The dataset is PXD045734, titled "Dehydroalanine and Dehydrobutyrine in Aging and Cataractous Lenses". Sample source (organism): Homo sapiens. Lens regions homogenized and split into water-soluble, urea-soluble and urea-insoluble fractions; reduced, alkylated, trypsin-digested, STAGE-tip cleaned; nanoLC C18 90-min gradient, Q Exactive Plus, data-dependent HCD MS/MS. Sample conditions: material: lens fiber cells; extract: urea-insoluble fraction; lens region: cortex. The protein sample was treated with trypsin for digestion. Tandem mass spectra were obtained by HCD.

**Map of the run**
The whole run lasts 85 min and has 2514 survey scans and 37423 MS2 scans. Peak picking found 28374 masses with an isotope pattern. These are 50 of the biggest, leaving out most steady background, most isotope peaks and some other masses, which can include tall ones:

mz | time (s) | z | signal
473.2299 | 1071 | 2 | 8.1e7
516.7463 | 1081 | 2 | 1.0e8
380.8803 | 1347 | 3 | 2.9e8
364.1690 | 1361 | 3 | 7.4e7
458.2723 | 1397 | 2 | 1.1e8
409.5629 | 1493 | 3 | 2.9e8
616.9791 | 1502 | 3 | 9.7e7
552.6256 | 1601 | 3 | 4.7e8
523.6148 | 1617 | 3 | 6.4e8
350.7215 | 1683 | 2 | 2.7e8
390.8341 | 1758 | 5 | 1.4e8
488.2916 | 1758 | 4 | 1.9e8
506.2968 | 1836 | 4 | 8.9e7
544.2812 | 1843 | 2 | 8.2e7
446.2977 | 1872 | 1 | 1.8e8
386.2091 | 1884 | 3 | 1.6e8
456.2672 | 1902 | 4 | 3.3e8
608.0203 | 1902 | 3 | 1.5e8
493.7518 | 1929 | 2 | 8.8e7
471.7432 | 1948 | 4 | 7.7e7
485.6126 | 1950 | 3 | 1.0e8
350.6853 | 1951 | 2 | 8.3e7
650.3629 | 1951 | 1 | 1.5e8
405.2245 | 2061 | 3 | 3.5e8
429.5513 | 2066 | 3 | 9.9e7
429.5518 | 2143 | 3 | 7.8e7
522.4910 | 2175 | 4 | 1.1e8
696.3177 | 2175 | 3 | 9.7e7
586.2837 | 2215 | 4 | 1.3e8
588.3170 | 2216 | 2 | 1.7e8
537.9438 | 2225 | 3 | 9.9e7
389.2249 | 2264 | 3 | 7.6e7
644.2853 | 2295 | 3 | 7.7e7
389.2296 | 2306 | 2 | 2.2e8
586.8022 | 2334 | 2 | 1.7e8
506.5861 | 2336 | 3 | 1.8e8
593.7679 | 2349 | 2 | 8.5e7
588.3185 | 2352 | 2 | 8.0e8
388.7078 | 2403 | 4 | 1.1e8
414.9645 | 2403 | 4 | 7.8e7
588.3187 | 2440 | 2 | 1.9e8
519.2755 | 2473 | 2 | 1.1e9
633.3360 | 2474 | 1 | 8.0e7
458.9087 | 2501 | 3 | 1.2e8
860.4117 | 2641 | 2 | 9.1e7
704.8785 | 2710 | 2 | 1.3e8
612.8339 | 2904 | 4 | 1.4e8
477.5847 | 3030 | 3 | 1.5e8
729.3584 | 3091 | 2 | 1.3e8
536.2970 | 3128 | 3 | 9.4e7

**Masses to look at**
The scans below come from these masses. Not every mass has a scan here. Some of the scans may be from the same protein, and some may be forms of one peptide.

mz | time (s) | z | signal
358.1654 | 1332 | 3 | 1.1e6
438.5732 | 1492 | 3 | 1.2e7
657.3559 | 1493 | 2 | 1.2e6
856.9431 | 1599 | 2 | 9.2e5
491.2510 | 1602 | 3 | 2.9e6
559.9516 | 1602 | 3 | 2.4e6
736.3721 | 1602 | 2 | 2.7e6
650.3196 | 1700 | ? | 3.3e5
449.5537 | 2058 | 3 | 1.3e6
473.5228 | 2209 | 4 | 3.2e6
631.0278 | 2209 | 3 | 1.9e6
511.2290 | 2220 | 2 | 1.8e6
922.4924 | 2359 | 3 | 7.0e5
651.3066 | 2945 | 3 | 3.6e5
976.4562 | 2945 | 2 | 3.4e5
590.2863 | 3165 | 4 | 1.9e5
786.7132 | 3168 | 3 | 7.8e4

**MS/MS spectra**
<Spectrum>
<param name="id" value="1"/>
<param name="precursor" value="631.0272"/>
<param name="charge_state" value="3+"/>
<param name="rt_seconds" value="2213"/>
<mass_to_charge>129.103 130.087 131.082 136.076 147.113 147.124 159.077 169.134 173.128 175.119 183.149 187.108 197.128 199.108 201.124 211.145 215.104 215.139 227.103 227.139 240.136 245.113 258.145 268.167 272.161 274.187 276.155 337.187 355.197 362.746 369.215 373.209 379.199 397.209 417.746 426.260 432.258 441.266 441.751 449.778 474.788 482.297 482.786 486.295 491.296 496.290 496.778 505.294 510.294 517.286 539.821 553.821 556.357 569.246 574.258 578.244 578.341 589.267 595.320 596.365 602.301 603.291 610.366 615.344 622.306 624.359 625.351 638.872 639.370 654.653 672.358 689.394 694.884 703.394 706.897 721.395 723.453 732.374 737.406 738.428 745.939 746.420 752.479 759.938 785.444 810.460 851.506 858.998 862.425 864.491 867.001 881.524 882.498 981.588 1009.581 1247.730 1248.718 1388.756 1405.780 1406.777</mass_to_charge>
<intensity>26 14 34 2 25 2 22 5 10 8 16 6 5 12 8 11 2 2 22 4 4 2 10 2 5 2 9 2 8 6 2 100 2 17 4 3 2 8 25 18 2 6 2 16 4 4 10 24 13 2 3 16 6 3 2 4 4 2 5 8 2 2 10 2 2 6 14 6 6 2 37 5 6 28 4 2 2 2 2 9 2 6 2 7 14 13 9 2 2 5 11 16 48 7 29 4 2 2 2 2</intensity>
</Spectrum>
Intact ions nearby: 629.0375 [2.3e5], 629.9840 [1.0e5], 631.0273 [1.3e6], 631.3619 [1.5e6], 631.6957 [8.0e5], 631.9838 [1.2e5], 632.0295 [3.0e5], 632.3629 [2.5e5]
Assignments: y1-H2O = 129.103, y1-NH3 = 130.087, a2 = 131.082, y1 = 147.113, b2 = 159.077, internal PV-CO = 169.134, internal PL-CO = 183.149, y3 2+ = 187.108, internal PV = 197.128, internal PE-CO = 199.108, internal PL = 211.145, internal PE = 227.103, y2-H2O = 258.145, internal PLG = 268.167, b3 = 272.161, y2 = 276.155, y3-H2O = 355.197, y3 = 373.209, internal PLGE = 397.209, b8-H2O 2+ = 432.258, b8 2+ = 441.266, y8 2+ = 441.751, y4 = 486.295, b9-H2O 2+ = 496.290, b9-NH3 2+ = 496.778, b9 2+ = 505.294, internal PLGEI = 510.294, b10 2+ = 553.821, b5 = 556.357, y15 3+ = 578.341, b11 2+ = 610.366, precursor-NH3 3+ = 625.351, b12 2+ = 638.872, b12 2+ 13C = 639.370, y6 = 672.358, b13-NH3 2+ = 694.884, b13 2+ = 703.394, y13-H2O 2+ = 737.406, y13 2+ = 746.420, b7 = 752.479, b14 2+ = 759.938, y7 = 785.444, y14 2+ = 810.460, b8-NH3 = 864.491, y15 2+ = 867.001, b8 = 881.524, y8 = 882.498, a9 = 981.588, b9 = 1009.581, b13-NH3 = 1388.756, b13 = 1405.780, b13 13C = 1406.777
Interpretation: SALKRPVEQPLGEIPEK (99%)
Source protein: Gap junction alpha-8 protein (GJA8, P48165)

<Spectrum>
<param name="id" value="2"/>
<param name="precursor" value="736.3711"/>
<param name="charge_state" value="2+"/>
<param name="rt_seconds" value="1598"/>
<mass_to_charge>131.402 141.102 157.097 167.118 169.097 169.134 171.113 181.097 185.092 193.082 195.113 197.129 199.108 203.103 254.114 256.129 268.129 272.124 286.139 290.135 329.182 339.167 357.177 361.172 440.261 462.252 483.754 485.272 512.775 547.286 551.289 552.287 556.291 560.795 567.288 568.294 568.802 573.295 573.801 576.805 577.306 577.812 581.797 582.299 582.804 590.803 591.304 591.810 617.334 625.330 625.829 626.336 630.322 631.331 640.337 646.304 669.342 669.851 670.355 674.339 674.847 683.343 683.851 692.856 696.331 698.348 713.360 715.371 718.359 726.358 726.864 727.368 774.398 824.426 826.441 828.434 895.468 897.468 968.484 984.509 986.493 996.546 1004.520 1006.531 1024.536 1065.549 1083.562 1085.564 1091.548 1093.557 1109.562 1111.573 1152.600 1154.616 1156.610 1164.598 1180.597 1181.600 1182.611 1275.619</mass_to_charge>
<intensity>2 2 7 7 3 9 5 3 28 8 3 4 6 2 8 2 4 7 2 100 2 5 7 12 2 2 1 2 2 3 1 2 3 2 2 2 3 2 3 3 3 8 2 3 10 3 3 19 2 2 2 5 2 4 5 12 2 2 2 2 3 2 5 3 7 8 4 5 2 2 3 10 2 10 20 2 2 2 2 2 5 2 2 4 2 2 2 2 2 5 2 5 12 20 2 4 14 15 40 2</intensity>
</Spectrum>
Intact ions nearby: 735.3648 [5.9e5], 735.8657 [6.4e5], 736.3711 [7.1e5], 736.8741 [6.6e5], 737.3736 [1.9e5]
Assignments: internal AP-CO = 141.102, internal PS-CO = 157.097, internal AP = 169.097, a2 = 169.134, internal PT-CO = 171.113, internal PT-H2O = 181.097, internal PS = 185.092, y2 = 193.082, b2 = 197.129, internal PT = 199.108, internal SAP = 256.129, internal PTS-H2O = 268.129, y3-H2O = 272.124, internal PTS = 286.139, y3 = 290.135, internal PTSA = 357.177, y4 = 361.172, b4 = 440.261, b8 2+ = 462.252, b9 2+ = 512.775, b10-H2O 2+ = 547.286, b5-H2O = 551.289, b10 2+ = 556.291, b11-H2O 2+ = 582.804, b11 2+ = 591.810, b12-H2O 2+ = 631.331, b12 2+ = 640.337, y7 = 646.304, a6 = 670.355, b13-H2O 2+ = 674.847, b13 2+ = 683.851, b6 = 698.348, precursor-H2O 2+ = 727.368, y8 = 774.398, b7 = 826.441, a9 = 996.546, b9-H2O = 1006.531, b9 = 1024.536, b10-H2O = 1093.557, b10 = 1111.573, a11 = 1154.616, b11-H2O = 1164.598, b11 = 1182.611, y12 = 1275.619
Interpretation: PVSREEKPTSAPSS (90%)
Source protein: Alpha-crystallin A chain (CRYAA, P02489)

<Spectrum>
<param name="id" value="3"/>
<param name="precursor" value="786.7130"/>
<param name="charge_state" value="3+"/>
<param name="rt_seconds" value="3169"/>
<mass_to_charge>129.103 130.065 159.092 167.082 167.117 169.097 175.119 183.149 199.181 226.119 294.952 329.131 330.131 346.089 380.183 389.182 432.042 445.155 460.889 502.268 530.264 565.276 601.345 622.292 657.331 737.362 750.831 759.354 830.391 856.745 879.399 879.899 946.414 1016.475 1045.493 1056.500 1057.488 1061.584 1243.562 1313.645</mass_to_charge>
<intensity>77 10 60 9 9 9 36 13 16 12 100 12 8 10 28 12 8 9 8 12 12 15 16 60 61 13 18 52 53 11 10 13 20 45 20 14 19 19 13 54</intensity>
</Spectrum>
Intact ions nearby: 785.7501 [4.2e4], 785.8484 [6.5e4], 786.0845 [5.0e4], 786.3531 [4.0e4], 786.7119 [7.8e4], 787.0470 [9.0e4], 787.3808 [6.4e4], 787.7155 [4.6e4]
Assignments: Imm-W = 159.092, y1 = 175.119, internal VDD = 330.131, internal DDD = 346.089, y6 2+ = 380.183, b3 = 389.182, internal VDDD = 445.155, b4 = 502.268, y4 = 565.276, b5 = 601.345, y5 = 622.292, y11 2+ = 657.331, y6 = 759.354, y7 = 830.391, y15 2+ = 879.399, y15 2+ 13C = 879.899, b8 = 946.414, y8 = 1016.475, b9 = 1045.493, y11 = 1313.645
Interpretation: KMEIVDDDVPSLWAHGFQDR (99%)
Source protein: Beta-crystallin B3 (CRYBB3, P26998)

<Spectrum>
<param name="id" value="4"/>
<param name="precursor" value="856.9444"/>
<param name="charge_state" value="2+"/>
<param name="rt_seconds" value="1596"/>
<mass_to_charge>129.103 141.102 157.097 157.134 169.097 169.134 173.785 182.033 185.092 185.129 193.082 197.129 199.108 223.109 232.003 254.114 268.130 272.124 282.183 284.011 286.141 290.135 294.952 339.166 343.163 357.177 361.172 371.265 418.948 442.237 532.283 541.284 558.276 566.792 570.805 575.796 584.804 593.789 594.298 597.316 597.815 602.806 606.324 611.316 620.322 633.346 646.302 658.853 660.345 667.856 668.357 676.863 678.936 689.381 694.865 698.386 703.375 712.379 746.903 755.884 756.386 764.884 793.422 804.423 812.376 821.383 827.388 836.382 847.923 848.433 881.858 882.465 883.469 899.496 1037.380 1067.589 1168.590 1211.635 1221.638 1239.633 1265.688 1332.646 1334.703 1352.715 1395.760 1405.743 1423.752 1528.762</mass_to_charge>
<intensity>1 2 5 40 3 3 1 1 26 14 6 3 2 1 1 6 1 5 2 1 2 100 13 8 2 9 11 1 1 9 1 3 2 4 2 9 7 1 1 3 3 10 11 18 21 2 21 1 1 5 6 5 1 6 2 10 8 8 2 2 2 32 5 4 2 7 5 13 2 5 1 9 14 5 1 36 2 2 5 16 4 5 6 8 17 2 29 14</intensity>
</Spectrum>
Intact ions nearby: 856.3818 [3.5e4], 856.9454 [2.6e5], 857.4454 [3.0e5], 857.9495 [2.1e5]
Compared with scan 2, this peptide measures about 241.15 Da heavier. Recurring here: scan 2's y2, y3, y4 and y7. Shifted by that mass, divided by the ion's charge: that scan's b7 to 1067.589 (b9 here), b9 to 1265.688 (b11 here), b9 2+ to 633.346 (b11 2+ here), b10 to 1352.715 (b12 here), b10 2+ to 676.863 (b12 2+ here).
Assignments: internal AP-CO = 141.102, internal PS-CO = 157.097, a2 = 157.134, internal AP = 169.097, internal PV-CO = 169.134, internal PS = 185.092, b2 = 185.129, y2 = 193.082, internal PV = 197.129, internal PT = 199.108, internal PTS-H2O = 268.130, y3-H2O = 272.124, b3 = 282.183, internal PTS = 286.141, y3 = 290.135, y4-H2O = 343.163, internal PTSA = 357.177, y4 = 361.172, b11 2+ = 633.346, y7 = 646.302, b12-H2O 2+ = 667.856, b12-H2O 2+ 13C = 668.357, b12 2+ = 676.863, b13-H2O 2+ = 703.375, b13 2+ = 712.379, y14-H2O 2+ = 755.884, y14-H2O 2+ 13C = 756.386, y14 2+ = 764.884, b15 2+ = 804.423, precursor-NH3 2+ = 848.433, b8 = 882.465, b9 = 1067.589, b11 = 1265.688, y12 = 1332.646, b12-H2O = 1334.703, b12 = 1352.715, a13 = 1395.760, b13-H2O = 1405.743, b13 = 1423.752, y14 = 1528.762
Interpretation: AIPVSREEK[Carbamidomethyl]PTSAPSS (70%) / something else (30%)
Source protein: Alpha-crystallin A chain (CRYAA, P02489), if the peptide is right

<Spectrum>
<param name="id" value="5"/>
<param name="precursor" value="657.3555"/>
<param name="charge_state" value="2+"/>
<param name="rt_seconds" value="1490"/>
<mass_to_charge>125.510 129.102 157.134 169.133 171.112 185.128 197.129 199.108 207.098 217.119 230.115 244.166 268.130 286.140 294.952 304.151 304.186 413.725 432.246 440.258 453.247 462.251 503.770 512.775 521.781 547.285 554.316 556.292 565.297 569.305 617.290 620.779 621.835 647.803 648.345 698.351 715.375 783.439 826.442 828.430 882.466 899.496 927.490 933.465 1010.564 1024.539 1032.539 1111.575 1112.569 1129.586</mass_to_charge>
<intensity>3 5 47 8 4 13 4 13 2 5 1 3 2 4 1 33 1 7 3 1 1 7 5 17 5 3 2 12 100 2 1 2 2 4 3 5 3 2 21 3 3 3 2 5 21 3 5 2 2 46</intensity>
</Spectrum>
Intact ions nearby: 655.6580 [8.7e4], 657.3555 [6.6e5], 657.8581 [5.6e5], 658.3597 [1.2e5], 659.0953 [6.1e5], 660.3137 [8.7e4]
Assignments: a2 = 157.134, internal PV-CO = 169.133, internal PT-CO = 171.112, b2 = 185.128, internal PV = 197.129, internal PT = 199.108, y2 = 207.098, y3-H2O = 286.140, y3 = 304.151, b6-NH3 2+ = 304.186, y4 = 432.246, b10 2+ = 554.316, y10-H2O 2+ = 556.292, y10 2+ = 565.297, internal PVSRE = 569.305, y11 2+ = 621.835, internal PVSREE = 698.351, y7-H2O = 828.430, b8 = 882.466, y8 = 933.465, b9 = 1010.564, y9 = 1032.539, y10-H2O = 1111.575, y10-NH3 = 1112.569, y10 = 1129.586
Interpretation: AIPVSREEKPTS (99%)
Source protein: Alpha-crystallin A chain (CRYAA, P02489)

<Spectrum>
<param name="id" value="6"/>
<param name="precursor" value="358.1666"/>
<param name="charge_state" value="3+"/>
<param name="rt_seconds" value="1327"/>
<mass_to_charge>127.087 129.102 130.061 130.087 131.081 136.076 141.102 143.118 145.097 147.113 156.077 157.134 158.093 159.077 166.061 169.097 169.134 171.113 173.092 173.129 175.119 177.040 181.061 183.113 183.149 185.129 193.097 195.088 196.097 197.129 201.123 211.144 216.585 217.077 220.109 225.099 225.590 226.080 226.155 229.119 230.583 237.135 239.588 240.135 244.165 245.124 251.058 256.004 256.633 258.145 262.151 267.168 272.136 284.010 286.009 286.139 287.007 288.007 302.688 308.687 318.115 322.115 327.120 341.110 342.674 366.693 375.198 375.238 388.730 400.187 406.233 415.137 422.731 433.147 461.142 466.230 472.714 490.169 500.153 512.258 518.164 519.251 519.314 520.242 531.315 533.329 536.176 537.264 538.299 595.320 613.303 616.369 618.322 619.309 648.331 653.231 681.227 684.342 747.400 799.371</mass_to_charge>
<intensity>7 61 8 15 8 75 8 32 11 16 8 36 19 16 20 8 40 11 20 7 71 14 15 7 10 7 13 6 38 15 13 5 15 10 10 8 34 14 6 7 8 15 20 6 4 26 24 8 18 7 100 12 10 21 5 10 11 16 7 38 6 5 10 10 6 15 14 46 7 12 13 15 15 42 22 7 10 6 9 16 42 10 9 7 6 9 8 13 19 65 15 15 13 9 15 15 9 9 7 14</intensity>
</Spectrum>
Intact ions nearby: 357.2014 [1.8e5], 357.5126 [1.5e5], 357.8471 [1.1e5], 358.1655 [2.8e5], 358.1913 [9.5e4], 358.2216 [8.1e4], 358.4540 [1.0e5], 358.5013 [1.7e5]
Assignments: Imm-Y = 136.076, y1-NH3 = 158.093, y1 = 175.119, b2-H2O = 226.080, b4-H2O 2+ = 230.583, b4 2+ = 239.588, y2-NH3 = 245.124, y2 = 262.151, b3 = 341.110, y6 2+ = 366.693, y3 = 375.238, b4-NH3 = 461.142, y8 2+ = 472.714, b5-NH3 = 518.164, y4 = 538.299, y5 = 595.320, b6-NH3 = 681.227
Interpretation: QDD[Dehydrated]HGYISR (50%) / QD[Dehydrated]DHGYISR (40%)
Too few site-determining ions to place the modification firmly.
Source protein: Alpha-crystallin A chain (CRYAA, P02489)

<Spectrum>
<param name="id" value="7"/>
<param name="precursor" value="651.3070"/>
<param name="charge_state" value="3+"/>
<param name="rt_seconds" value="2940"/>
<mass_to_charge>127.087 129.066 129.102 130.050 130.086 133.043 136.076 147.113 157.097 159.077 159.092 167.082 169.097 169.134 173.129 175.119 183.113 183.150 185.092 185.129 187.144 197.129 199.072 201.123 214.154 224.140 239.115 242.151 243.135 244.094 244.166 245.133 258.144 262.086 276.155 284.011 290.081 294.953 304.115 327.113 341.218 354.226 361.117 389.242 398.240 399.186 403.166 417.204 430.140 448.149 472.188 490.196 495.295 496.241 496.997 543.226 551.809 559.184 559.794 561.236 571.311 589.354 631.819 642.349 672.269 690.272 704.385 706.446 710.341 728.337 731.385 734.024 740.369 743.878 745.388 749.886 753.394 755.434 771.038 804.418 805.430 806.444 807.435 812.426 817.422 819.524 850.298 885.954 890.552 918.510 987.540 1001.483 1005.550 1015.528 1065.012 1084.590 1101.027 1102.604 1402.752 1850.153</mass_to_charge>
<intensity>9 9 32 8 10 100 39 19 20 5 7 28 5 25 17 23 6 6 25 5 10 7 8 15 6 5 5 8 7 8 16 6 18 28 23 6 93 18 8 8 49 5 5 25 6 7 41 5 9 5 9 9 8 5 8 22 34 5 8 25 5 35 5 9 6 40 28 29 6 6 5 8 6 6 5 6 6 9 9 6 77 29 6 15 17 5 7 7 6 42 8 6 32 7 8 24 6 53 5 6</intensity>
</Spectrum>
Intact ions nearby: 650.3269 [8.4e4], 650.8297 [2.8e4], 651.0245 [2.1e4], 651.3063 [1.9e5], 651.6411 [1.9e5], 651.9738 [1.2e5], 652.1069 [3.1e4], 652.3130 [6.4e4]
Assignments: y1-H2O = 129.102, y1-NH3 = 130.086, a1 = 133.043, y1 = 147.113, internal PS-CO = 157.097, internal SA = 159.077, internal PS-H2O = 167.082, internal LS-CO = 173.129, internal LS-H2O = 183.113, internal PS = 185.092, internal LS = 201.123, internal EL = 243.135, y2-H2O = 258.144, a2 = 262.086, y2 = 276.155, b2 = 290.081, internal TDS = 304.115, internal AEC[Carbamidomethyl] = 361.117, y3 = 389.242, b3 = 403.166, internal SAEC[Carbamidomethyl] = 448.149, b4-H2O = 472.188, b4 = 490.196, b5-H2O = 543.226, y10 2+ = 551.809, b5 = 561.236, y5 = 589.354, y11 2+ = 631.819, b6-H2O = 672.269, b6 = 690.272, y6 = 704.385, y7 = 805.430, b7 = 850.298, y8 = 918.510, y9-H2O = 987.540, y9 = 1005.550, y10-H2O = 1084.590, y10 = 1102.604
Interpretation: C[Carbamidomethyl]ELSAEC[Carbamidomethyl]PSLTDSLLEK (99%)
Source protein: Beta-crystallin B3 (CRYBB3, P26998)

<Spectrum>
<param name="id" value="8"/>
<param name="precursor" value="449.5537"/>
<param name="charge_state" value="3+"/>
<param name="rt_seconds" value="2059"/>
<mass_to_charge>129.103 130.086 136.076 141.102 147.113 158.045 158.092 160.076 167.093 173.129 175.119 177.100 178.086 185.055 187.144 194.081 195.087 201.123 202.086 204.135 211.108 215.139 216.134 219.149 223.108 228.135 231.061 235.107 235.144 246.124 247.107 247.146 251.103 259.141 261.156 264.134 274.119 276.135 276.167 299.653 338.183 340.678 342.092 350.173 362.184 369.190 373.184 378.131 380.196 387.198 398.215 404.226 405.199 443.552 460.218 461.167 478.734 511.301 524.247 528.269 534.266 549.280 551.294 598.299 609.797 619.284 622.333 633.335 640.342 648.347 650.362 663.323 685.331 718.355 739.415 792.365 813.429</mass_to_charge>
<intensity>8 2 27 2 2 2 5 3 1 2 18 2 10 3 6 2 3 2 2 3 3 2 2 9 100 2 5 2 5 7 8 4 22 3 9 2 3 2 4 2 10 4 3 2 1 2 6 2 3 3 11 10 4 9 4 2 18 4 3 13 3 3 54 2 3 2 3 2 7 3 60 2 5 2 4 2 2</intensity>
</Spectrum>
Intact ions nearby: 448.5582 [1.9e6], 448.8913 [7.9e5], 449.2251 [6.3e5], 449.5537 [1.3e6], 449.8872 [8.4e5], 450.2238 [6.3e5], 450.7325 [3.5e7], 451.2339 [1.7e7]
Assignments: Imm-Y = 136.076, y1-NH3 = 158.092, y1 = 175.119, a2 = 264.134, b2-H2O = 274.119, y2 = 338.183, y5 2+ = 340.678, b3-H2O = 373.184, y6 2+ = 405.199, precursor-H2O 3+ = 443.552, y7 2+ = 478.734, y4 = 524.247, y8 2+ = 528.269, y9 2+ = 609.797, y5-NH3 = 663.323, y6-NH3 = 792.365
Interpretation: QYVFERGEYR (99%)
Source protein: Beta-crystallin B3 (CRYBB3, P26998)

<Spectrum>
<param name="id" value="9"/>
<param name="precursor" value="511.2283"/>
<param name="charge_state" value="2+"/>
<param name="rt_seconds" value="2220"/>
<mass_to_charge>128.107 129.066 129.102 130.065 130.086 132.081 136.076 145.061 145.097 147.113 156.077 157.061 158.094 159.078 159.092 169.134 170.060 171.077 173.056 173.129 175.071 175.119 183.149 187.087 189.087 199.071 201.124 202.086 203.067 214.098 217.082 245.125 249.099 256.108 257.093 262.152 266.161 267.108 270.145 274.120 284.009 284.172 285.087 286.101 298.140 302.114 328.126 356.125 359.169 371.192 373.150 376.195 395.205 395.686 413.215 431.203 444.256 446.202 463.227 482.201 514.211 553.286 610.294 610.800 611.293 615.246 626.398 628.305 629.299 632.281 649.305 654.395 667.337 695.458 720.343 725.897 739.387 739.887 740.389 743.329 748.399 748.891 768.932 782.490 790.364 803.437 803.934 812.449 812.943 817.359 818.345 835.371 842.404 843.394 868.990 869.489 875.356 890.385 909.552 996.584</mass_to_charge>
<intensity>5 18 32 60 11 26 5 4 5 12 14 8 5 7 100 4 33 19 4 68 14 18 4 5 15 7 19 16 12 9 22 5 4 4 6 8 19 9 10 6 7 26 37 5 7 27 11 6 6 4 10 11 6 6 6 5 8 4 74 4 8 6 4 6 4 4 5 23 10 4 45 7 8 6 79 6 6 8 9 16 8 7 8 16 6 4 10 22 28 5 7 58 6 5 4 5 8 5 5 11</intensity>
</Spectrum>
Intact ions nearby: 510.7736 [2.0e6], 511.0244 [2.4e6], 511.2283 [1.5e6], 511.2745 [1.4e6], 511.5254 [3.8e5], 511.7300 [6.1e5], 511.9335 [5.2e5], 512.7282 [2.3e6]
Assignments: y1-NH3 = 158.094, Imm-W = 159.092, y1 = 175.119, y2-NH3 = 245.125, y2 = 262.152, a2 = 274.120, b2 = 302.114, y3-NH3 = 359.169, b3 = 373.150, y3 = 376.195, y4-NH3 = 446.202, y4 = 463.227, y5-NH3 = 632.281, y5 = 649.305, y6 = 720.343, y7-H2O = 817.359, y7-NH3 = 818.345, y7 = 835.371
Interpretation: WDAWSNSR (99%)
Source protein: Beta-crystallin B3 (CRYBB3, P26998)

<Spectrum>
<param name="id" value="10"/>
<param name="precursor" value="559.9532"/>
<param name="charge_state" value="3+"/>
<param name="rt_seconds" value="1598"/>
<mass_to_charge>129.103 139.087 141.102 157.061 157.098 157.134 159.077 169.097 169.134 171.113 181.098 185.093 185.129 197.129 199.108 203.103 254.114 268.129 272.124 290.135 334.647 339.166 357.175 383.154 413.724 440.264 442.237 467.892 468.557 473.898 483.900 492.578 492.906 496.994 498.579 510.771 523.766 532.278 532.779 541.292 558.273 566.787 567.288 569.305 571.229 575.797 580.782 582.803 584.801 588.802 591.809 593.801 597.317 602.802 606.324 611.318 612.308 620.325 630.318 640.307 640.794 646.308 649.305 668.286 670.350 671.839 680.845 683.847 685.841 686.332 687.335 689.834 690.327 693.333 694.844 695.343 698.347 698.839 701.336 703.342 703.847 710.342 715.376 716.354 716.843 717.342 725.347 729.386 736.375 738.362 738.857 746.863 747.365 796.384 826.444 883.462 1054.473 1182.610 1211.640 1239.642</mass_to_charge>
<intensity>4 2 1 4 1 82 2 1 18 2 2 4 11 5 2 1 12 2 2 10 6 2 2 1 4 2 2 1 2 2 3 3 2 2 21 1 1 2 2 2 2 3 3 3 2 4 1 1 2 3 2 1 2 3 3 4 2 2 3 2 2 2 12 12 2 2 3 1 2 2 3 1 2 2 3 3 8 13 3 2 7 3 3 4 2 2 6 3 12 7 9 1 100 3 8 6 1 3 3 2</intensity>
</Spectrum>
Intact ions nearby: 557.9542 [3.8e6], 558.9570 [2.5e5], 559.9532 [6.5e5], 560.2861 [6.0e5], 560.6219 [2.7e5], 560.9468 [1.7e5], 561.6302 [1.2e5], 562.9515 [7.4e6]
Assignments: none
Interpretation: not identified

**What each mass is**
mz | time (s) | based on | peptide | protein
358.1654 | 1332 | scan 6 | QDD[Dehydrated]HGYISR (site uncertain) | CRYAA
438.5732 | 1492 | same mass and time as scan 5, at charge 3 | AIPVSREEKPTS | CRYAA
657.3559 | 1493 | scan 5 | AIPVSREEKPTS | CRYAA
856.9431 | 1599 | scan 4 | AIPVSREEK[Carbamidomethyl]PTSAPSS (uncertain) | CRYAA, if the peptide is right
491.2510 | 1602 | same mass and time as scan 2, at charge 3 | PVSREEKPTSAPSS | CRYAA
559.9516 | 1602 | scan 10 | unlabelled | -
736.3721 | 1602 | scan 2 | PVSREEKPTSAPSS | CRYAA
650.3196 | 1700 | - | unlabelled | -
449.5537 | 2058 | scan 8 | QYVFERGEYR | CRYBB3
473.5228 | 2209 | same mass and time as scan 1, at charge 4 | SALKRPVEQPLGEIPEK | GJA8
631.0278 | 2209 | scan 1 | SALKRPVEQPLGEIPEK | GJA8
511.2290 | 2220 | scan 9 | WDAWSNSR | CRYBB3
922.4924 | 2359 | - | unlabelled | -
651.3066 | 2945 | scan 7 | C[Carbamidomethyl]ELSAEC[Carbamidomethyl]PSLTDSLLEK | CRYBB3
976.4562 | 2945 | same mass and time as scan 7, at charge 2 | C[Carbamidomethyl]ELSAEC[Carbamidomethyl]PSLTDSLLEK | CRYBB3
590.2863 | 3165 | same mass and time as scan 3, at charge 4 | KMEIVDDDVPSLWAHGFQDR | CRYBB3
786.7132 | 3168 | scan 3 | KMEIVDDDVPSLWAHGFQDR | CRYBB3

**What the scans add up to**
- Scans 2, 5 and 6: 3 peptides of Alpha-crystallin A chain (CRYAA, P02489). These scans cover residues 104-112 and 158-173 of its 173 residues. Scan 4 may belong here too.
- Scans 3, 7, 8 and 9: 4 peptides of Beta-crystallin B3 (CRYBB3, P26998). These scans cover residues 39-55, 89-96, 128-147 and 170-179 of its 211 residues.